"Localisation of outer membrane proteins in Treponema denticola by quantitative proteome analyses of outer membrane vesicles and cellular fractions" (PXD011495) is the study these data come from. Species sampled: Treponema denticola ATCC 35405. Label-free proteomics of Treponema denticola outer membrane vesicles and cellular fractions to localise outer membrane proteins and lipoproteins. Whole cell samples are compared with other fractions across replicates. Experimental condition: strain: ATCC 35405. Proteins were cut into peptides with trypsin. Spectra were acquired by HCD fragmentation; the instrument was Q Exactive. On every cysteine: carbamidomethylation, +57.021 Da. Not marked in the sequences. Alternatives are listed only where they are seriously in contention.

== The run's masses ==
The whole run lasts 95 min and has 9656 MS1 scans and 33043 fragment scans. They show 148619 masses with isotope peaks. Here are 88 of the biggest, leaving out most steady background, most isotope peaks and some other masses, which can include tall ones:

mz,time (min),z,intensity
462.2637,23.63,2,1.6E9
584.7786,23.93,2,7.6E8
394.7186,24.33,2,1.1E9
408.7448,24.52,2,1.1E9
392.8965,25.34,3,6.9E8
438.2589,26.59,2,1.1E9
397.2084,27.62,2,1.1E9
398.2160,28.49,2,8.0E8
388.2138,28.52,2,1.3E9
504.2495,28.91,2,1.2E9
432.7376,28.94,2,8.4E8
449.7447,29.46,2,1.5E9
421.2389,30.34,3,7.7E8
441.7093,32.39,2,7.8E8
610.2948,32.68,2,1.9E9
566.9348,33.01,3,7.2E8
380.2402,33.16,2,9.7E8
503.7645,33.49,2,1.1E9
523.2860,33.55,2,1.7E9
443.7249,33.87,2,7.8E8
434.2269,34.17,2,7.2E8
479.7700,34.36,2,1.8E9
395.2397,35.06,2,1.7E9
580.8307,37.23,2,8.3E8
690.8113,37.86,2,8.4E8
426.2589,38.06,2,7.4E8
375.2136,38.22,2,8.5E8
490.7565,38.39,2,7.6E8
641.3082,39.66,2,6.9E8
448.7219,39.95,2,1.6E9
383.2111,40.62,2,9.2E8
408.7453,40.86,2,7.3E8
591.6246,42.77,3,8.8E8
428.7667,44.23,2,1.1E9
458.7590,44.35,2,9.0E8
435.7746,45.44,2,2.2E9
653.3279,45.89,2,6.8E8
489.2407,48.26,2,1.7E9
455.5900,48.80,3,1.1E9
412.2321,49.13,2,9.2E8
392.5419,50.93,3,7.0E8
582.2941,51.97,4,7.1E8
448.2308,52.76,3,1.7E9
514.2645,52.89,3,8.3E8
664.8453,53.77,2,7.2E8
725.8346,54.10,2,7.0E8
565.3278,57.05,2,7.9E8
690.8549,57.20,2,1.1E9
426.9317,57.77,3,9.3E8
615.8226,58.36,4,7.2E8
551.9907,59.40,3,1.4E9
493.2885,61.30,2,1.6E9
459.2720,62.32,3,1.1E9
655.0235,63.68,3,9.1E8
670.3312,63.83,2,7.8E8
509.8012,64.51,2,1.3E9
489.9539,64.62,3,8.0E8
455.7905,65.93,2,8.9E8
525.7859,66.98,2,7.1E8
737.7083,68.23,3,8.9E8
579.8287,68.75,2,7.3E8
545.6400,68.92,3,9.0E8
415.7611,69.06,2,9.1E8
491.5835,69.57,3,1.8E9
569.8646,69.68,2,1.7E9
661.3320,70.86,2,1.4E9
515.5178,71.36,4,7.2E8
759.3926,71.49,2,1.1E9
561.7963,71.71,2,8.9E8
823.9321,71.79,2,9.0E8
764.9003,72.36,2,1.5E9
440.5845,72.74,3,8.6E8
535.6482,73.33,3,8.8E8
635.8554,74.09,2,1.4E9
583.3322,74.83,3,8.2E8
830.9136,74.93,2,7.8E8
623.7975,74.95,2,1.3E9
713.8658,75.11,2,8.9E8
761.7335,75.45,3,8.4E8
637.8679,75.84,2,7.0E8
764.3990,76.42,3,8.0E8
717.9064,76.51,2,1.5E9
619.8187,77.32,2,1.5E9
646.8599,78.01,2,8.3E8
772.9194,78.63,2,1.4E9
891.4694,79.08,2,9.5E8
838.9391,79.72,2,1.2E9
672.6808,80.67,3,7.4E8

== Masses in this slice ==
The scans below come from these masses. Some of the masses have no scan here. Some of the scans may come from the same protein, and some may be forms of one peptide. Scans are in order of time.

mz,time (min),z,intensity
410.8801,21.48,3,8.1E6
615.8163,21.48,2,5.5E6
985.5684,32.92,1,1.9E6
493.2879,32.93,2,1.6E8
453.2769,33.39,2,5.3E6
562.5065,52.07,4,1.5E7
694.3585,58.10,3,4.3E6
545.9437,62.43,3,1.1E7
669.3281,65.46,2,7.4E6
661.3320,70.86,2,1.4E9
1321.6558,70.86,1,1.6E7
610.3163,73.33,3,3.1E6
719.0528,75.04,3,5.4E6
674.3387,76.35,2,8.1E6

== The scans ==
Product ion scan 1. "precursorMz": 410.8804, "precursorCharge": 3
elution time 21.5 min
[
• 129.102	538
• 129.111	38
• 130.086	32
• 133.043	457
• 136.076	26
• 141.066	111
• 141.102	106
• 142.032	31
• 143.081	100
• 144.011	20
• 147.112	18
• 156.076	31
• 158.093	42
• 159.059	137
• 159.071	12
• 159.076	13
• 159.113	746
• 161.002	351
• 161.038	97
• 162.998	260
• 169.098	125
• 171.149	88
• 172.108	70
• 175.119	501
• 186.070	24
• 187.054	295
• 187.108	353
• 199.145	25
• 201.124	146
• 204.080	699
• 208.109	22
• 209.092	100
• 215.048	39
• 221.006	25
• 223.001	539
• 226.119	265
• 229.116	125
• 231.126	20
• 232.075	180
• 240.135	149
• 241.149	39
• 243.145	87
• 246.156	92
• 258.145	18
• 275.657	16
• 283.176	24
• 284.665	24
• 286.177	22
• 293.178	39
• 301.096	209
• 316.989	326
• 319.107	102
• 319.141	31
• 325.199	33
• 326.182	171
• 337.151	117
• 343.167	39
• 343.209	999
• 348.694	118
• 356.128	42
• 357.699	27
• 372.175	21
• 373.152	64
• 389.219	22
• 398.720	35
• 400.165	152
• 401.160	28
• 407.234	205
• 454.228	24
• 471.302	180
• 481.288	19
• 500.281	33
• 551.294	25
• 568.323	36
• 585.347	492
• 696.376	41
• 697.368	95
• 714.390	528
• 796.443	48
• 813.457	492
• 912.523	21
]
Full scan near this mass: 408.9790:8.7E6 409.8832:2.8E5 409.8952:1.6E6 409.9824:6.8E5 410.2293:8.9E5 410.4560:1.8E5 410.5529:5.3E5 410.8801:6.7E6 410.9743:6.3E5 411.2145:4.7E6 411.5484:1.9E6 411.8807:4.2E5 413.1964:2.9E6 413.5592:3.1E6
Peak annotations:
y1 +R 175.119
y2 +A 246.156
y3 +P 343.209
y3^2 172.108
y4 +K 471.302
y5 +N 585.347
y5^2 293.178
y6 +E 714.390
y6^2 357.699
y7 +V 813.457
y7^2 407.234
y8 +V 912.523
y9^2 +S 500.281
b2 +CA 232.075
b3 +S 319.107
y1-17 158.093
y3-18 325.199
y3-17 326.182
y5-17 568.323
y5-17^2 284.665
y6-18 696.376
y6-17 697.368
y6-18^2 348.694
y7-17^2 398.720
b3-18 301.096
b4-18 400.165
a1 133.043
a2 204.080
int(AS-18) 141.066
int(PA-28) 141.102
int(AS) 159.076
int(SV-28) 159.113
int(PA) 169.098
int(VV-28) 171.149
int(SV) 187.108
int(VV) 199.145
int(VE-28) 201.124
int(VE) 229.116
int(ASV-18) 240.135
int(NK) 243.145
int(ASV) 258.145
int(SVV) 286.177
Top hit: CASVVENKPAR, probability 99%

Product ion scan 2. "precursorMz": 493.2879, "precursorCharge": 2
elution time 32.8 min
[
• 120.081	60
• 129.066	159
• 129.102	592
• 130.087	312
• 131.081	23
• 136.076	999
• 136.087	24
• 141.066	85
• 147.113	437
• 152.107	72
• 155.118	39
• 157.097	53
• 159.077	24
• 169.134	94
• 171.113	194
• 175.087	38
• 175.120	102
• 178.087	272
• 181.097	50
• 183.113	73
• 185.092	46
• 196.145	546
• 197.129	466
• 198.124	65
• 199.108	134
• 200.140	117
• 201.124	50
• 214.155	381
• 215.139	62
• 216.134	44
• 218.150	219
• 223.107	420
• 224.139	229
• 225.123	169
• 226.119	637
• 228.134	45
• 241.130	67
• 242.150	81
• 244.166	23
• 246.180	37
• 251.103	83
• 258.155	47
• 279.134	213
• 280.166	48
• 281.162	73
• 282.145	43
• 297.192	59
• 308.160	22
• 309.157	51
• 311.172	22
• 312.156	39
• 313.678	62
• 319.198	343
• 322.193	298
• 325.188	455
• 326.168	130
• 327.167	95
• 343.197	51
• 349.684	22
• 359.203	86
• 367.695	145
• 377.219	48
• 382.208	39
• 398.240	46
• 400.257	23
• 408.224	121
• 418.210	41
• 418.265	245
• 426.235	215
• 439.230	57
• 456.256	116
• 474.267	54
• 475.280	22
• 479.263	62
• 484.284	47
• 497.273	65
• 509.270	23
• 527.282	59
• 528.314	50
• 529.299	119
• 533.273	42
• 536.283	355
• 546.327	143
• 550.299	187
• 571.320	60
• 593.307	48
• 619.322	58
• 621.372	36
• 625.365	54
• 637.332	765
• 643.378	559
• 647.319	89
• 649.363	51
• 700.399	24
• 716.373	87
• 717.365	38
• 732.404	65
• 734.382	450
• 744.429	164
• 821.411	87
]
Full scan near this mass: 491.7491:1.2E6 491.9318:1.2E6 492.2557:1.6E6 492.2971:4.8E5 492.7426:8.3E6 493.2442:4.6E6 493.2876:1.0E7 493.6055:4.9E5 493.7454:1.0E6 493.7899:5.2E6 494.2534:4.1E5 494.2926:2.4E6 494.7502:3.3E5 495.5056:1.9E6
Peak annotations:
y1 +K 147.113
y2 +A 218.150
y3 +T 319.198
y4 +V 418.265
y5 +Q 546.327
y6 +P 643.378
y6^2 322.193
y7 +T 744.429
b2 +QL 242.150
b3 +T 343.197
y1-18 129.102
y1-17 130.087
y2-18 200.140
y2-17 201.124
y4-18 400.257
y5-18 528.314
y5-17 529.299
y6-18 625.365
y6-17^2 313.678
b2-18 224.139
b2-17 225.123
b3-18 325.188
b3-17 326.168
b5-18 550.299
b6-18 649.363
a2 214.155
precursor-18^2 484.284
int(TPQ-18) 309.157
int(TPQ) 327.167
int(TPQV) 426.235
int(PQVTA) 497.273
Top hit: QLTPQVTAK, probability 99%

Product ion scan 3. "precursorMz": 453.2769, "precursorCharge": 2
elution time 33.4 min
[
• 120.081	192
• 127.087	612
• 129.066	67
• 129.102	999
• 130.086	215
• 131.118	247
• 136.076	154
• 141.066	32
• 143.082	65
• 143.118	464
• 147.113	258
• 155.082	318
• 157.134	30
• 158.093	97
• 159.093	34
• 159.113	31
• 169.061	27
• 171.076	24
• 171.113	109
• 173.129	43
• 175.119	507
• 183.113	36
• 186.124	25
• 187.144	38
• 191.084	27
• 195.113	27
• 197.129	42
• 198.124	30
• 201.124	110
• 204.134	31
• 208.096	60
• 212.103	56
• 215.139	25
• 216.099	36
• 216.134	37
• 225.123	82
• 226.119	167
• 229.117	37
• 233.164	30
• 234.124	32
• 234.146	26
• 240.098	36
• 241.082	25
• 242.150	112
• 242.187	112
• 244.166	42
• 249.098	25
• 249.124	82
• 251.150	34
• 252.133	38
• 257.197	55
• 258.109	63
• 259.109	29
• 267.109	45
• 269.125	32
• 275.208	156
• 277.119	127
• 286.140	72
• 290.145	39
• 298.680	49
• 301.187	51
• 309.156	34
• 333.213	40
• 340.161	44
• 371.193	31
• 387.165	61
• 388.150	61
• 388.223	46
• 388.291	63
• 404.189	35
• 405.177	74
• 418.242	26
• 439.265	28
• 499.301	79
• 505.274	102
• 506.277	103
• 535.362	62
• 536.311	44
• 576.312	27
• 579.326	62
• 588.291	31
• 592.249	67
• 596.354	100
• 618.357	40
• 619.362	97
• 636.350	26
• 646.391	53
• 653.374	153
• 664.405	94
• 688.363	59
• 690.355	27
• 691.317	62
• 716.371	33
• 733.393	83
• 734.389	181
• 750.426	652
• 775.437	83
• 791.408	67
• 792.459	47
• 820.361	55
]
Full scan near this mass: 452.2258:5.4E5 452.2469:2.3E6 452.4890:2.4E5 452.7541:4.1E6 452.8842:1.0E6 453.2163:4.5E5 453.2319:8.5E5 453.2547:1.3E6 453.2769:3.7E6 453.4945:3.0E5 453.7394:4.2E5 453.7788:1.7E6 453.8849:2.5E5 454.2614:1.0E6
Peak annotations:
y1 +K 147.113
y2 +K 275.208
y3 +L 388.291
y4 +F 535.362
y5 +E 664.405
y6 +Q 792.459
b2 +LQ 242.150
b3 +E 371.193
y1-18 129.102
y1-17 130.086
y2-18 257.197
y5-18 646.391
y6-17 775.437
y6-17^2 388.223
b2-17 225.123
imm F 120.081
Top hit: LQEFLKK, probability 99%
Probably co-isolated: TNALHEVGMNDR [z=3] - y1 175.119, b2 216.099, y2 290.145, y3 404.189, y5 592.249, y6 691.317, y7 820.361

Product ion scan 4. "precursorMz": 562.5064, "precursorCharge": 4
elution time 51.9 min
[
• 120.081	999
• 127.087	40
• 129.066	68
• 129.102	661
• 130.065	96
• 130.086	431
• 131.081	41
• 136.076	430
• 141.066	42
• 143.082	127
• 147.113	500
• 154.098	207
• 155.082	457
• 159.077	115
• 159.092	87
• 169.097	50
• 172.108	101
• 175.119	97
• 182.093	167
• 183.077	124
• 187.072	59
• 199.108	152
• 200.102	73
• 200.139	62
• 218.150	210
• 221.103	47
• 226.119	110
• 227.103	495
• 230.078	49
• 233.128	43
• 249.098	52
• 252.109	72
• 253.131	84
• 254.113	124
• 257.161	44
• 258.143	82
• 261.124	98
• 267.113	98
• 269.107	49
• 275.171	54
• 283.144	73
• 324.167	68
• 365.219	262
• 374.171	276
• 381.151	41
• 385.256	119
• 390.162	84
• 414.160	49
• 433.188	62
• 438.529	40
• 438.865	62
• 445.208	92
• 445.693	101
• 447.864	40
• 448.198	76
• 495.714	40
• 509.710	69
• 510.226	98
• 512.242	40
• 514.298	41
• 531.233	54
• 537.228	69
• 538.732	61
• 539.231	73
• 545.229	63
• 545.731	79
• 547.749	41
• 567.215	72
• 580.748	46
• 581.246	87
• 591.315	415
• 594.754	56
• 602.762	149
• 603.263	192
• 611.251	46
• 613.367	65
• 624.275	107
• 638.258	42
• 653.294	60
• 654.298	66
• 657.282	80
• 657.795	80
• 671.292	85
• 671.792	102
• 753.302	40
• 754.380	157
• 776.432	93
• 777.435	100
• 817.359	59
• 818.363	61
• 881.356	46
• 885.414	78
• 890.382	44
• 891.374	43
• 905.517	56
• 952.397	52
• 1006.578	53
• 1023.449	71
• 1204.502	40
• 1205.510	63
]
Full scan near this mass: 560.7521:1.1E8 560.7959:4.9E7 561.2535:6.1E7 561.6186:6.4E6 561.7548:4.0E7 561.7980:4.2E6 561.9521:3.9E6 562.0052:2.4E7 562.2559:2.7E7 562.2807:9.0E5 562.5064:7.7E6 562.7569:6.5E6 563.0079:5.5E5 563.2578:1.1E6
Peak annotations: none
Top hit: unassigned

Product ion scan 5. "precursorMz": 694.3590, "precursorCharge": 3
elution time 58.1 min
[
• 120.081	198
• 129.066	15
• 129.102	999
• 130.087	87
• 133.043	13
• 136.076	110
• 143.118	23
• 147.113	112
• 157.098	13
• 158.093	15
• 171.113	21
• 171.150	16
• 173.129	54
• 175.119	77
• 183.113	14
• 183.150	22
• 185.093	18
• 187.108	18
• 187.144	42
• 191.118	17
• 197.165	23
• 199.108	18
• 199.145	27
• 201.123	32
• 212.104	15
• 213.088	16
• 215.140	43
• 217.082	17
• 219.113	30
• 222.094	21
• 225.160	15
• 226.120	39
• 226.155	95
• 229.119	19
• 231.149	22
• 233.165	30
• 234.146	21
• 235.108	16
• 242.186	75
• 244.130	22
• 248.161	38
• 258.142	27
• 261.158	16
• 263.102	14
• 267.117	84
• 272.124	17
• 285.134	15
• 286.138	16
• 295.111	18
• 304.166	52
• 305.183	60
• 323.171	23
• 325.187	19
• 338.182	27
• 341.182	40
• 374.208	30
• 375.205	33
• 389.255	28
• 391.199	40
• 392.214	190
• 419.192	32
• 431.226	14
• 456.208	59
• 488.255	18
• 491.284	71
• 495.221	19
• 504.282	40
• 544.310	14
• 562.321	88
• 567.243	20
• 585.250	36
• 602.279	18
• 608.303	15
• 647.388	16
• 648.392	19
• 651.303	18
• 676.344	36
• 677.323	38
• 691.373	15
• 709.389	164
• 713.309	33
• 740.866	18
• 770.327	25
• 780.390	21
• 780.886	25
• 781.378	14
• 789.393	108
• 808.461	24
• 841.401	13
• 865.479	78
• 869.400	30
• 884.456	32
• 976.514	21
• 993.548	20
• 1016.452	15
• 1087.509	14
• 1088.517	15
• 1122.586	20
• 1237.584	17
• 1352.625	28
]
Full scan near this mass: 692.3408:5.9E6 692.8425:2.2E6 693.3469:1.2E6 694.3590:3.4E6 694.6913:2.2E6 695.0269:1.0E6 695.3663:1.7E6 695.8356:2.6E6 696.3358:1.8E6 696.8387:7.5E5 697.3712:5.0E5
Peak annotations:
y1 +K 147.113
y2 +T 248.161
y3 +G 305.183
y4 +S 392.214
y5 +V 491.284
y6 +A 562.321
y7 +F 709.389
y8 +V 808.461
y9 +G 865.479
y10 +Q 993.548
y11 +E 1122.586
y13 +DD 1352.625
y14^2 +K 740.866
y15^2 +P 789.393
b2 +LK 242.186
b3 +F 389.255
b4 +D 504.282
b9 1088.517
y1-18 129.102
y1-17 130.087
y4-18 374.208
y6-18 544.310
y7-18 691.373
y10-17 976.514
y15-18^2 780.390
y15-17^2 780.886
b2-17 225.160
b4-17^2 244.130
int(GVF) 304.166
int(DPK) 341.182
int(GVFA) 375.205
int(KFD) 391.199
int(DPKD) 456.208
int(PKDDE) 585.250
int(PKDDEQ) 713.309
imm F 120.081
Top hit: LKFDPKDDEQGVFAVSGTK, probability 99%

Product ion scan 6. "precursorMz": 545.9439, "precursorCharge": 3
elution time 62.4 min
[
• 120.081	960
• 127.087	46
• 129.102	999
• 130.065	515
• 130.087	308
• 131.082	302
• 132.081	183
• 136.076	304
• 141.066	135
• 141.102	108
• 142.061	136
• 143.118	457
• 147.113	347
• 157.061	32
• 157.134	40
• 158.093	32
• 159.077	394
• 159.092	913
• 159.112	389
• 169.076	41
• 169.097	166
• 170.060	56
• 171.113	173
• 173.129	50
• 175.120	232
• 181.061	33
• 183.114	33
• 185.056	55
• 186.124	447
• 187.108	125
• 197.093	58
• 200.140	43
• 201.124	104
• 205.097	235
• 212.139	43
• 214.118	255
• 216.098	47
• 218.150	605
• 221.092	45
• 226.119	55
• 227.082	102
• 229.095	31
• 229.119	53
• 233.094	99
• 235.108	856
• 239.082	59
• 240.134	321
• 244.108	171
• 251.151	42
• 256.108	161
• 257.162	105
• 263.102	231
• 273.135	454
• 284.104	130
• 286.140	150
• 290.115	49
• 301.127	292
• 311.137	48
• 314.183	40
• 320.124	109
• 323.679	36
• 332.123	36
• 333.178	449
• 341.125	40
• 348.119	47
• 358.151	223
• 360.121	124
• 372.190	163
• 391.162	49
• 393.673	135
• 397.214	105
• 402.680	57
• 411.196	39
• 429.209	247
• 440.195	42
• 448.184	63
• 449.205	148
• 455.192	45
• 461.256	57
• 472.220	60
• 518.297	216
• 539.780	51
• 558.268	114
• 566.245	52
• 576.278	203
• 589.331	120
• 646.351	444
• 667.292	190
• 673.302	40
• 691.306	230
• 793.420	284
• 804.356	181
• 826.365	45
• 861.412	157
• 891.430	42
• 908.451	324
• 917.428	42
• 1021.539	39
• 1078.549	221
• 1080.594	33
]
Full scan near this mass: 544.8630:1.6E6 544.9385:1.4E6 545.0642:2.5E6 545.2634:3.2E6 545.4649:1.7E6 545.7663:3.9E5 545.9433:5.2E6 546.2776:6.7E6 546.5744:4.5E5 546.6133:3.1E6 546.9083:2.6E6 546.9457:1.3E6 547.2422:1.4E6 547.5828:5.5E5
Peak annotations:
y1 +K 147.113
y2 +A 218.150
y3 +N[Deamidated] 333.178
y5 +GK 518.297
y6 +A 589.331
y7 +G 646.351
y7^2 323.679
y8 +F 793.420
y8^2 397.214
y9 +D 908.451
y10 +I 1021.539
y11 +G 1078.549
y11^2 539.780
b2 +AS 159.077
b4 +VN 372.190
b5 +W 558.268
y1-18 129.102
y1-17 130.087
y2-18 200.140
y2-17 201.124
y9-17 891.430
b2-18 141.066
b3-18 240.134
b8-17 826.365
a2 131.082
int(AGK) 257.162
int(GID) 286.140
int(GAGK) 314.183
int(DFG) 320.124
int(NWG) 358.151
int(DFGA) 391.162
int(WGID) 472.220
imm F 120.081
imm W 159.092
Top hit: ASVNWGIDFGAGKN[Deamidated]AK, probability 99%

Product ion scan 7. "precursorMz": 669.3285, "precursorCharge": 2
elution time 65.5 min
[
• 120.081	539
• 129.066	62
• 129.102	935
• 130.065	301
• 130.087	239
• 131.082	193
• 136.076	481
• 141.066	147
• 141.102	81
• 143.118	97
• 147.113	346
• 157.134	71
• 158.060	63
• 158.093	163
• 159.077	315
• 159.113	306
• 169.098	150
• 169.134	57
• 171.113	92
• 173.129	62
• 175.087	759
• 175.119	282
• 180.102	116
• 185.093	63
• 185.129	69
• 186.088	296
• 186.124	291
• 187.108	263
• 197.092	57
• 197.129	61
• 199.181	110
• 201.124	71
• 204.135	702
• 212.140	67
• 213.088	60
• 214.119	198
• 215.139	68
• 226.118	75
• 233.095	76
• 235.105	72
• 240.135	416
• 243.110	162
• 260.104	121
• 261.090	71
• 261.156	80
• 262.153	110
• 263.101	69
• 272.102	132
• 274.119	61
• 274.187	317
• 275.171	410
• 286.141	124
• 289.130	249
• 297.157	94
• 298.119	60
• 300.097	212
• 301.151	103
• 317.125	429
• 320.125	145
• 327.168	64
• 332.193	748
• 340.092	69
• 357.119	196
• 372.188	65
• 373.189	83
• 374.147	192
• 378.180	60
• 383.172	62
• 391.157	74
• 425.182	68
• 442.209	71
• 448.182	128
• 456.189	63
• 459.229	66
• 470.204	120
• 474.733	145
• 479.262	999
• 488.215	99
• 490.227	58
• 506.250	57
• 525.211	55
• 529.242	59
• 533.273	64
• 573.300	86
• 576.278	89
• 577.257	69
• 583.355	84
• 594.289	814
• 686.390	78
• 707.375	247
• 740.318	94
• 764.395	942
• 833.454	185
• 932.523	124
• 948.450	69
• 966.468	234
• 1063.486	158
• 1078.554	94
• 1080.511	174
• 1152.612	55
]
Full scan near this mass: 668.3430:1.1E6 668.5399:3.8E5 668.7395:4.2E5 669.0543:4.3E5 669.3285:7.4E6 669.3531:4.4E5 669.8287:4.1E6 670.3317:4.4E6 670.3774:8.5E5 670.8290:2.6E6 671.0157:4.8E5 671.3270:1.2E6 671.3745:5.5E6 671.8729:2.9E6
Compared with scan 6, the neutral mass is about 298.17 Da lighter. Shared peaks include that scan's b2, b4 and y1.
Peak annotations:
y1 +K 147.113
y2 +G 204.135
y3 +A 275.171
y4 +G 332.193
y5 +F 479.262
y6 +D 594.289
y7 +I 707.375
y8 +G 764.395
y9 +W[Oxidation] 966.468
y10 +N 1080.511
b2 +AS 159.077
b4 +VN 372.188
b10 1063.486
y1-18 129.102
y1-17 130.087
y2-18 186.124
y2-17 187.108
y6-18 576.278
y6-17 577.257
y9-18 948.450
y9-18^2 474.733
b2-18 141.066
b3-18 240.135
a2 131.082
int(GA) 129.066
int(GI-28) 143.118
int(GI) 171.113
int(GAG) 186.088
int(VN) 214.119
int(W[Oxidation]G) 260.104
int(DF) 263.101
int(GID) 286.141
int(NW[Oxidation]-28) 289.130
int(SVN) 301.151
int(NW[Oxidation]) 317.125
int(DFG) 320.125
int(W[Oxidation]GI) 373.189
int(NW[Oxidation]G) 374.147
int(W[Oxidation]GID) 488.215
imm F 120.081
Top hit: ASVNW[Oxidation]GIDFGAGK, probability 90%

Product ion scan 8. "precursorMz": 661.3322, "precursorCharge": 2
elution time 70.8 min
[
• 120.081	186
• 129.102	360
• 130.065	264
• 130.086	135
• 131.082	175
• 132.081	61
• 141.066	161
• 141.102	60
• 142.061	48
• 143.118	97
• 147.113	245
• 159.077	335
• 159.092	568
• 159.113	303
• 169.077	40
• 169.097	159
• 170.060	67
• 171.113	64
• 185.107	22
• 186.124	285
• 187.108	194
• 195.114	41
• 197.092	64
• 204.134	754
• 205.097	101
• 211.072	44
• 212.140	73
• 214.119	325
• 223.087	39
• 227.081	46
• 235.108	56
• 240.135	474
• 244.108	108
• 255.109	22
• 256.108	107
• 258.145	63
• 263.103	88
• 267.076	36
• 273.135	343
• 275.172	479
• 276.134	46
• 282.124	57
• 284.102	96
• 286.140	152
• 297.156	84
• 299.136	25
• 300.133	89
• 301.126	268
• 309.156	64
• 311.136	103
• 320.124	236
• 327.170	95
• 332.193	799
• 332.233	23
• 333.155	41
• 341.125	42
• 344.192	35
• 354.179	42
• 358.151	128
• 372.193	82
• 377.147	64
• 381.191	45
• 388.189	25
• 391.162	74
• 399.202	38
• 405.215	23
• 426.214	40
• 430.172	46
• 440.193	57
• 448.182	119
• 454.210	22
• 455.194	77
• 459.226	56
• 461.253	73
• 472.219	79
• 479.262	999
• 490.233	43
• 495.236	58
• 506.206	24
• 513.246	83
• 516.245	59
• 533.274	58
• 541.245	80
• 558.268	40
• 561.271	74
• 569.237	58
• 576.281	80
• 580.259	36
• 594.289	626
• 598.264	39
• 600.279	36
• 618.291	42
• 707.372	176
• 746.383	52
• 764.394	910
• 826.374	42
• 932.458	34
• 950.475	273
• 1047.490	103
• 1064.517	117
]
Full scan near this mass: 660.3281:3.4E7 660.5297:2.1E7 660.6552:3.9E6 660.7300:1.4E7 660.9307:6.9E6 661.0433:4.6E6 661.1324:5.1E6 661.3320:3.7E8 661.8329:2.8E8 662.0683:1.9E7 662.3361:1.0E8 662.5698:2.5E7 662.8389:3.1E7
Compared with scan 7, the neutral mass is about 15.99 Da lighter. The peaks in common include that scan's y1, y2, y3, y4, y5, y6, y7 and y8. Shifted by that mass: that scan's b10 to 1047.490, y9 to 950.475, y10 to 1064.517.
Peak annotations:
y1 +K 147.113
y2 +G 204.134
y3 +A 275.172
y4 +G 332.193
y5 +F 479.262
y6 +D 594.289
y7 +I 707.372
y8 +G 764.394
y9 +W 950.475
y10 +N 1064.517
b2 +AS 159.077
b3 +V 258.145
b5 +NW 558.268
b10 1047.490
y1-18 129.102
y1-17 130.086
y2-18 186.124
y2-17 187.108
y6-18 576.281
y8-18 746.383
y9-18 932.458
b2-18 141.066
b3-18 240.135
b4-18 354.179
b5-17 541.245
b6-17 598.264
b8-17 826.374
a2 131.082
int(GI-28) 143.118
int(GI) 171.113
int(FG) 205.097
int(VN) 214.119
int(DF-28) 235.108
int(WG) 244.108
int(DF) 263.103
int(FGA) 276.134
int(GID) 286.140
int(DFG) 320.124
int(FGAG) 333.155
int(NWG) 358.151
int(DFGA) 391.162
int(WGID) 472.219
imm F 120.081
imm W 159.092
Top hit: ASVNWGIDFGAGK, probability 99%

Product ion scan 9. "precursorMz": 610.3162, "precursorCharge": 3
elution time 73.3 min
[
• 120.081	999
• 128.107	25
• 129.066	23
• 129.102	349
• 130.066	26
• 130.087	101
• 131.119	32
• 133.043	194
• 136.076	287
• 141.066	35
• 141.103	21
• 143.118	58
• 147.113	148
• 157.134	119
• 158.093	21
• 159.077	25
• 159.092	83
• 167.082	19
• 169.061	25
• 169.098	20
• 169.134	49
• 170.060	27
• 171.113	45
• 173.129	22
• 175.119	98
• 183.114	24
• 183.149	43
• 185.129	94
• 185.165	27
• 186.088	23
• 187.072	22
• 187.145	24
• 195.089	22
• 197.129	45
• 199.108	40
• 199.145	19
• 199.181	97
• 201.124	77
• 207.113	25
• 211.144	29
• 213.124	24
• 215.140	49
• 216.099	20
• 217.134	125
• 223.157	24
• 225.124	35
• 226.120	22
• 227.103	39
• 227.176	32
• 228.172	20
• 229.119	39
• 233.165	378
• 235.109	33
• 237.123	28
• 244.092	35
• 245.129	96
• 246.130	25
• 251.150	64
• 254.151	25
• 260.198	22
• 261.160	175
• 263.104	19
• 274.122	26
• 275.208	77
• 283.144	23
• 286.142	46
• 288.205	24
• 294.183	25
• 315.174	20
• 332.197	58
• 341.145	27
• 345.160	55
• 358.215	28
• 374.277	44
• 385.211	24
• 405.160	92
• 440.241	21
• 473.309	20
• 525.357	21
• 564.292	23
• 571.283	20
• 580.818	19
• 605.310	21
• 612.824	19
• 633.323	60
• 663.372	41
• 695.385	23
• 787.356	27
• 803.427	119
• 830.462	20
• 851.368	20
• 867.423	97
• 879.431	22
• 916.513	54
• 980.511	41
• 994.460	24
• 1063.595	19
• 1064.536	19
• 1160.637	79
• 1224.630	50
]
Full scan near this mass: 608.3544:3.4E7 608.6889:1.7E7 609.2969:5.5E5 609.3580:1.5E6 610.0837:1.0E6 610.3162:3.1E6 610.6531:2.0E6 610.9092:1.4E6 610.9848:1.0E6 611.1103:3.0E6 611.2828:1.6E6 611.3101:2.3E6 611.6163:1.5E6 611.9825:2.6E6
Peak annotations:
y1 +K 147.113
y2 +K 275.208
y3 +V 374.277
y6 +SSD 663.372
y8 +GM[Oxidation] 867.423
y9 +I 980.511
y10^2 +F 564.292
y11 +P 1224.630
y11^2 612.824
b2 +FL 261.160
b3 +A 332.197
b5 +LC 605.310
y1-18 129.102
y1-17 130.087
y8-64 803.427
y9-64 916.513
y11-64 1160.637
y11-64^2 580.818
a2 233.165
int(ALC) 345.160
int(PFI) 358.215
int(CPF) 405.160
imm F 120.081
imm C(cam) 133.043
Top hit: FLALCPFIGM[Oxidation]SSDVKK, probability 99%

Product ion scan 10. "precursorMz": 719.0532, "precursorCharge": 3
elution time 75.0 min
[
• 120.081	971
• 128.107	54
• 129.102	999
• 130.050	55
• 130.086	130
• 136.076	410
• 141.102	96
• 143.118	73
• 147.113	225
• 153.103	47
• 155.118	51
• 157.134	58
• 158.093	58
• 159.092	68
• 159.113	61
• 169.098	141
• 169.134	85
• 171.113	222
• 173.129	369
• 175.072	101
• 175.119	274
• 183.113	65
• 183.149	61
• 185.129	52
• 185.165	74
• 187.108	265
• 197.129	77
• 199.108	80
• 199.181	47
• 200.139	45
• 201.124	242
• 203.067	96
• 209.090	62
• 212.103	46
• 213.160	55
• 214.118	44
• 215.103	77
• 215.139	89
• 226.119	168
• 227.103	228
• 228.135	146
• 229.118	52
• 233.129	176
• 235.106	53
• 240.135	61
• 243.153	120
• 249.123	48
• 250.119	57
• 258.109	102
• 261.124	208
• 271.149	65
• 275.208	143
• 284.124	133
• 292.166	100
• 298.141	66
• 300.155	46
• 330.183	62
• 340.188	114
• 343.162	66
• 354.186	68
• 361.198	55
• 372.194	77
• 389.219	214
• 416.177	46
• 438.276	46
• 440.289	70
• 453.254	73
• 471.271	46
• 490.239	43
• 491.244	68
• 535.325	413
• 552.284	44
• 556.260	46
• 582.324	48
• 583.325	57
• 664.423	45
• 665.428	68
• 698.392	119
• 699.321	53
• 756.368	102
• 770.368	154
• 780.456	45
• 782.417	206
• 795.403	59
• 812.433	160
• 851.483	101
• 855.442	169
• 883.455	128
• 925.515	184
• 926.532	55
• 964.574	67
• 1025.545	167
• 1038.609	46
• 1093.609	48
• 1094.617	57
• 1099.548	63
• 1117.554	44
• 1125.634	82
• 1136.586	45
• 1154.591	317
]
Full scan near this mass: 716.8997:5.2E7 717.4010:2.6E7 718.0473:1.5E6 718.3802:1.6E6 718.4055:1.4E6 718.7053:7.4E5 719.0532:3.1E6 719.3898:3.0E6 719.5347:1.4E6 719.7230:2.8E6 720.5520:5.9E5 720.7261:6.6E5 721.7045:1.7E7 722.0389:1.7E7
Peak annotations:
y1 +K 147.113
y2 +K 275.208
y3 +Y 438.276
y4 +P 535.325
y5 +Y 698.392
y6 +N 812.433
y7 +L 925.515
y8 +I 1038.609
y9 +S 1125.634
b2 +DS 203.067
b4 +VN 416.177
b7 +KPE 770.368
b8 +I 883.455
b10 +FS 1117.554
y1-18 129.102
y1-17 130.086
y6-17 795.403
b3-18 284.124
b10-18 1099.548
a2 175.072
int(PEI) 340.188
int(PYK) 389.219
int(YPYK) 552.284
imm F 120.081
imm Y 136.076
Top hit: DSVNKPEIFSILNYPYKK, probability 99%

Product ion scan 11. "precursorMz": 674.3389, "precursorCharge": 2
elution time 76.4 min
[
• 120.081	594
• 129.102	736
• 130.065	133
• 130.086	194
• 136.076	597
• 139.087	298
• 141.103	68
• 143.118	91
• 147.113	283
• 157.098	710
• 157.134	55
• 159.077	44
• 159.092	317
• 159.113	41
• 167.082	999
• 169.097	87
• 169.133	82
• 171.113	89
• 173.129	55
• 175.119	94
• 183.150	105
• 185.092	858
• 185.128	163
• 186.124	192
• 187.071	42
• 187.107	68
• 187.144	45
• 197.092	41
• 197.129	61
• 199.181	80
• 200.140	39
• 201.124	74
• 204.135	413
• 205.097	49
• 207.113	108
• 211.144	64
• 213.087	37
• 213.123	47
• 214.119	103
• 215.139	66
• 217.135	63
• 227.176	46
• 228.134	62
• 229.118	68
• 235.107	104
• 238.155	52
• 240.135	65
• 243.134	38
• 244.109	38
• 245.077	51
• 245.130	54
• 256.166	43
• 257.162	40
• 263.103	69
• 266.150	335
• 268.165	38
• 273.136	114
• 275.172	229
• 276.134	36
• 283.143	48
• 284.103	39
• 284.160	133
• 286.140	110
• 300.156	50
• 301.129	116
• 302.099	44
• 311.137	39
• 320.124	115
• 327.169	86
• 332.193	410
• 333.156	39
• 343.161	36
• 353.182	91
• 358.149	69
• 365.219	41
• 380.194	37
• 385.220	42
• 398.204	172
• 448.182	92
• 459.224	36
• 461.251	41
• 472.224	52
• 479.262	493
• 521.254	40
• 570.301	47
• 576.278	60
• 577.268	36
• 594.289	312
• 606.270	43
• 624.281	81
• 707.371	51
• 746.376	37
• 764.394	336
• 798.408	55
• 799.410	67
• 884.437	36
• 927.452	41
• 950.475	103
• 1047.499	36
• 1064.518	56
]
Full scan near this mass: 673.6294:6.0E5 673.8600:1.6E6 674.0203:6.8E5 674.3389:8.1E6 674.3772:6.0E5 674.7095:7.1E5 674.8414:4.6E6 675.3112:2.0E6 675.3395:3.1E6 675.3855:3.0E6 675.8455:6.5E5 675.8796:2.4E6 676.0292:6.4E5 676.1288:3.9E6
Against scan 8, this peptide measures about 26.01 Da heavier. Recurring here: that scan's y3, y4, y5, y6, y7, y8, y9 and y10. Shifted by that mass: that scan's b2 to 185.092, b3 to 284.160.
Peak annotations:
y1 +K 147.113
y2 +G 204.135
y3 +A 275.172
y4 +G 332.193
y5 +F 479.262
y6 +D 594.289
y7 +I 707.371
y8 +G 764.394
y9 +W 950.475
y10 +N 1064.518
b2 +[Delta:H(2)C(2)]-AS 185.092
b3 +V 284.160
b4 +N 398.204
y1-18 129.102
y1-17 130.086
y2-18 186.124
y2-17 187.107
y3-18 257.162
y6-18 576.278
y6-17 577.268
y10-17 1047.499
b2-18 167.082
b3-18 266.150
b4-18 380.194
b6-17 624.281
a2 157.098
a3 256.166
int(GI-28) 143.118
int(GI) 171.113
int(ID-28) 201.124
int(FG) 205.097
int(VN) 214.119
int(ID) 229.118
int(DF-28) 235.107
int(WG) 244.109
int(DF) 263.103
int(NW-28) 273.136
int(FGA) 276.134
int(GID) 286.140
int(NW) 301.129
int(DFG) 320.124
int(FGAG) 333.156
int(NWG) 358.149
imm F 120.081
imm W 159.092
Top hit: [Delta:H(2)C(2)]-ASVNWGIDFGAGK, probability 90%

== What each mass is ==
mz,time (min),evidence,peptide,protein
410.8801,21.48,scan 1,CASVVENKPAR,Uncharacterized protein (Q73Q73)
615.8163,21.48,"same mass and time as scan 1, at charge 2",CASVVENKPAR,Uncharacterized protein (Q73Q73)
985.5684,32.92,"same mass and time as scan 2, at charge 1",QLTPQVTAK,Major outer sheath protein (F7IWF6)
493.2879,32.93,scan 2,QLTPQVTAK,Major outer sheath protein (F7IWF6)
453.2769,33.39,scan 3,LQEFLKK,Helix-turn-helix domain-containing protein (Q73QT0)
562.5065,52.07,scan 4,unassigned,-
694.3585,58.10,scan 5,LKFDPKDDEQGVFAVSGTK,Uncharacterized protein (Q73Q73)
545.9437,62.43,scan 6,ASVNWGIDFGAGKN[Deamidated]AK,Major outer sheath protein (F7IWF6)
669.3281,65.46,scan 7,ASVNW[Oxidation]GIDFGAGK,Major outer sheath protein (F7IWF6)
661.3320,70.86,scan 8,ASVNWGIDFGAGK,Major outer sheath protein (F7IWF6)
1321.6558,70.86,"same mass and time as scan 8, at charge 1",ASVNWGIDFGAGK,Major outer sheath protein (F7IWF6)
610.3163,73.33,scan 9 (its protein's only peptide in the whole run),FLALCPFIGM[Oxidation]SSDVKK,nqrE (rests on one peptide)
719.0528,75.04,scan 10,DSVNKPEIFSILNYPYKK,Helix-turn-helix domain-containing protein (Q73QT0)
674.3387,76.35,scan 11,[Delta:H(2)C(2)]-ASVNWGIDFGAGK,Major outer sheath protein (F7IWF6)

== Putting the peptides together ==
- Scans 1 and 5: 2 peptides of Uncharacterized protein (TDE_0570, Q73Q73). These scans cover residues 157-175 and 179-189 of its 235 residues.
- Scans 2, 6, 7, 8 and 11: 3 peptides of Major outer sheath protein (TDE_0405, F7IWF6). These scans cover residues 21-45 of its 543 residues.
- Scans 3 and 10: 2 peptides of Helix-turn-helix domain-containing protein (TDE_0363, Q73QT0). These scans cover residues 67-91 of its 147 residues.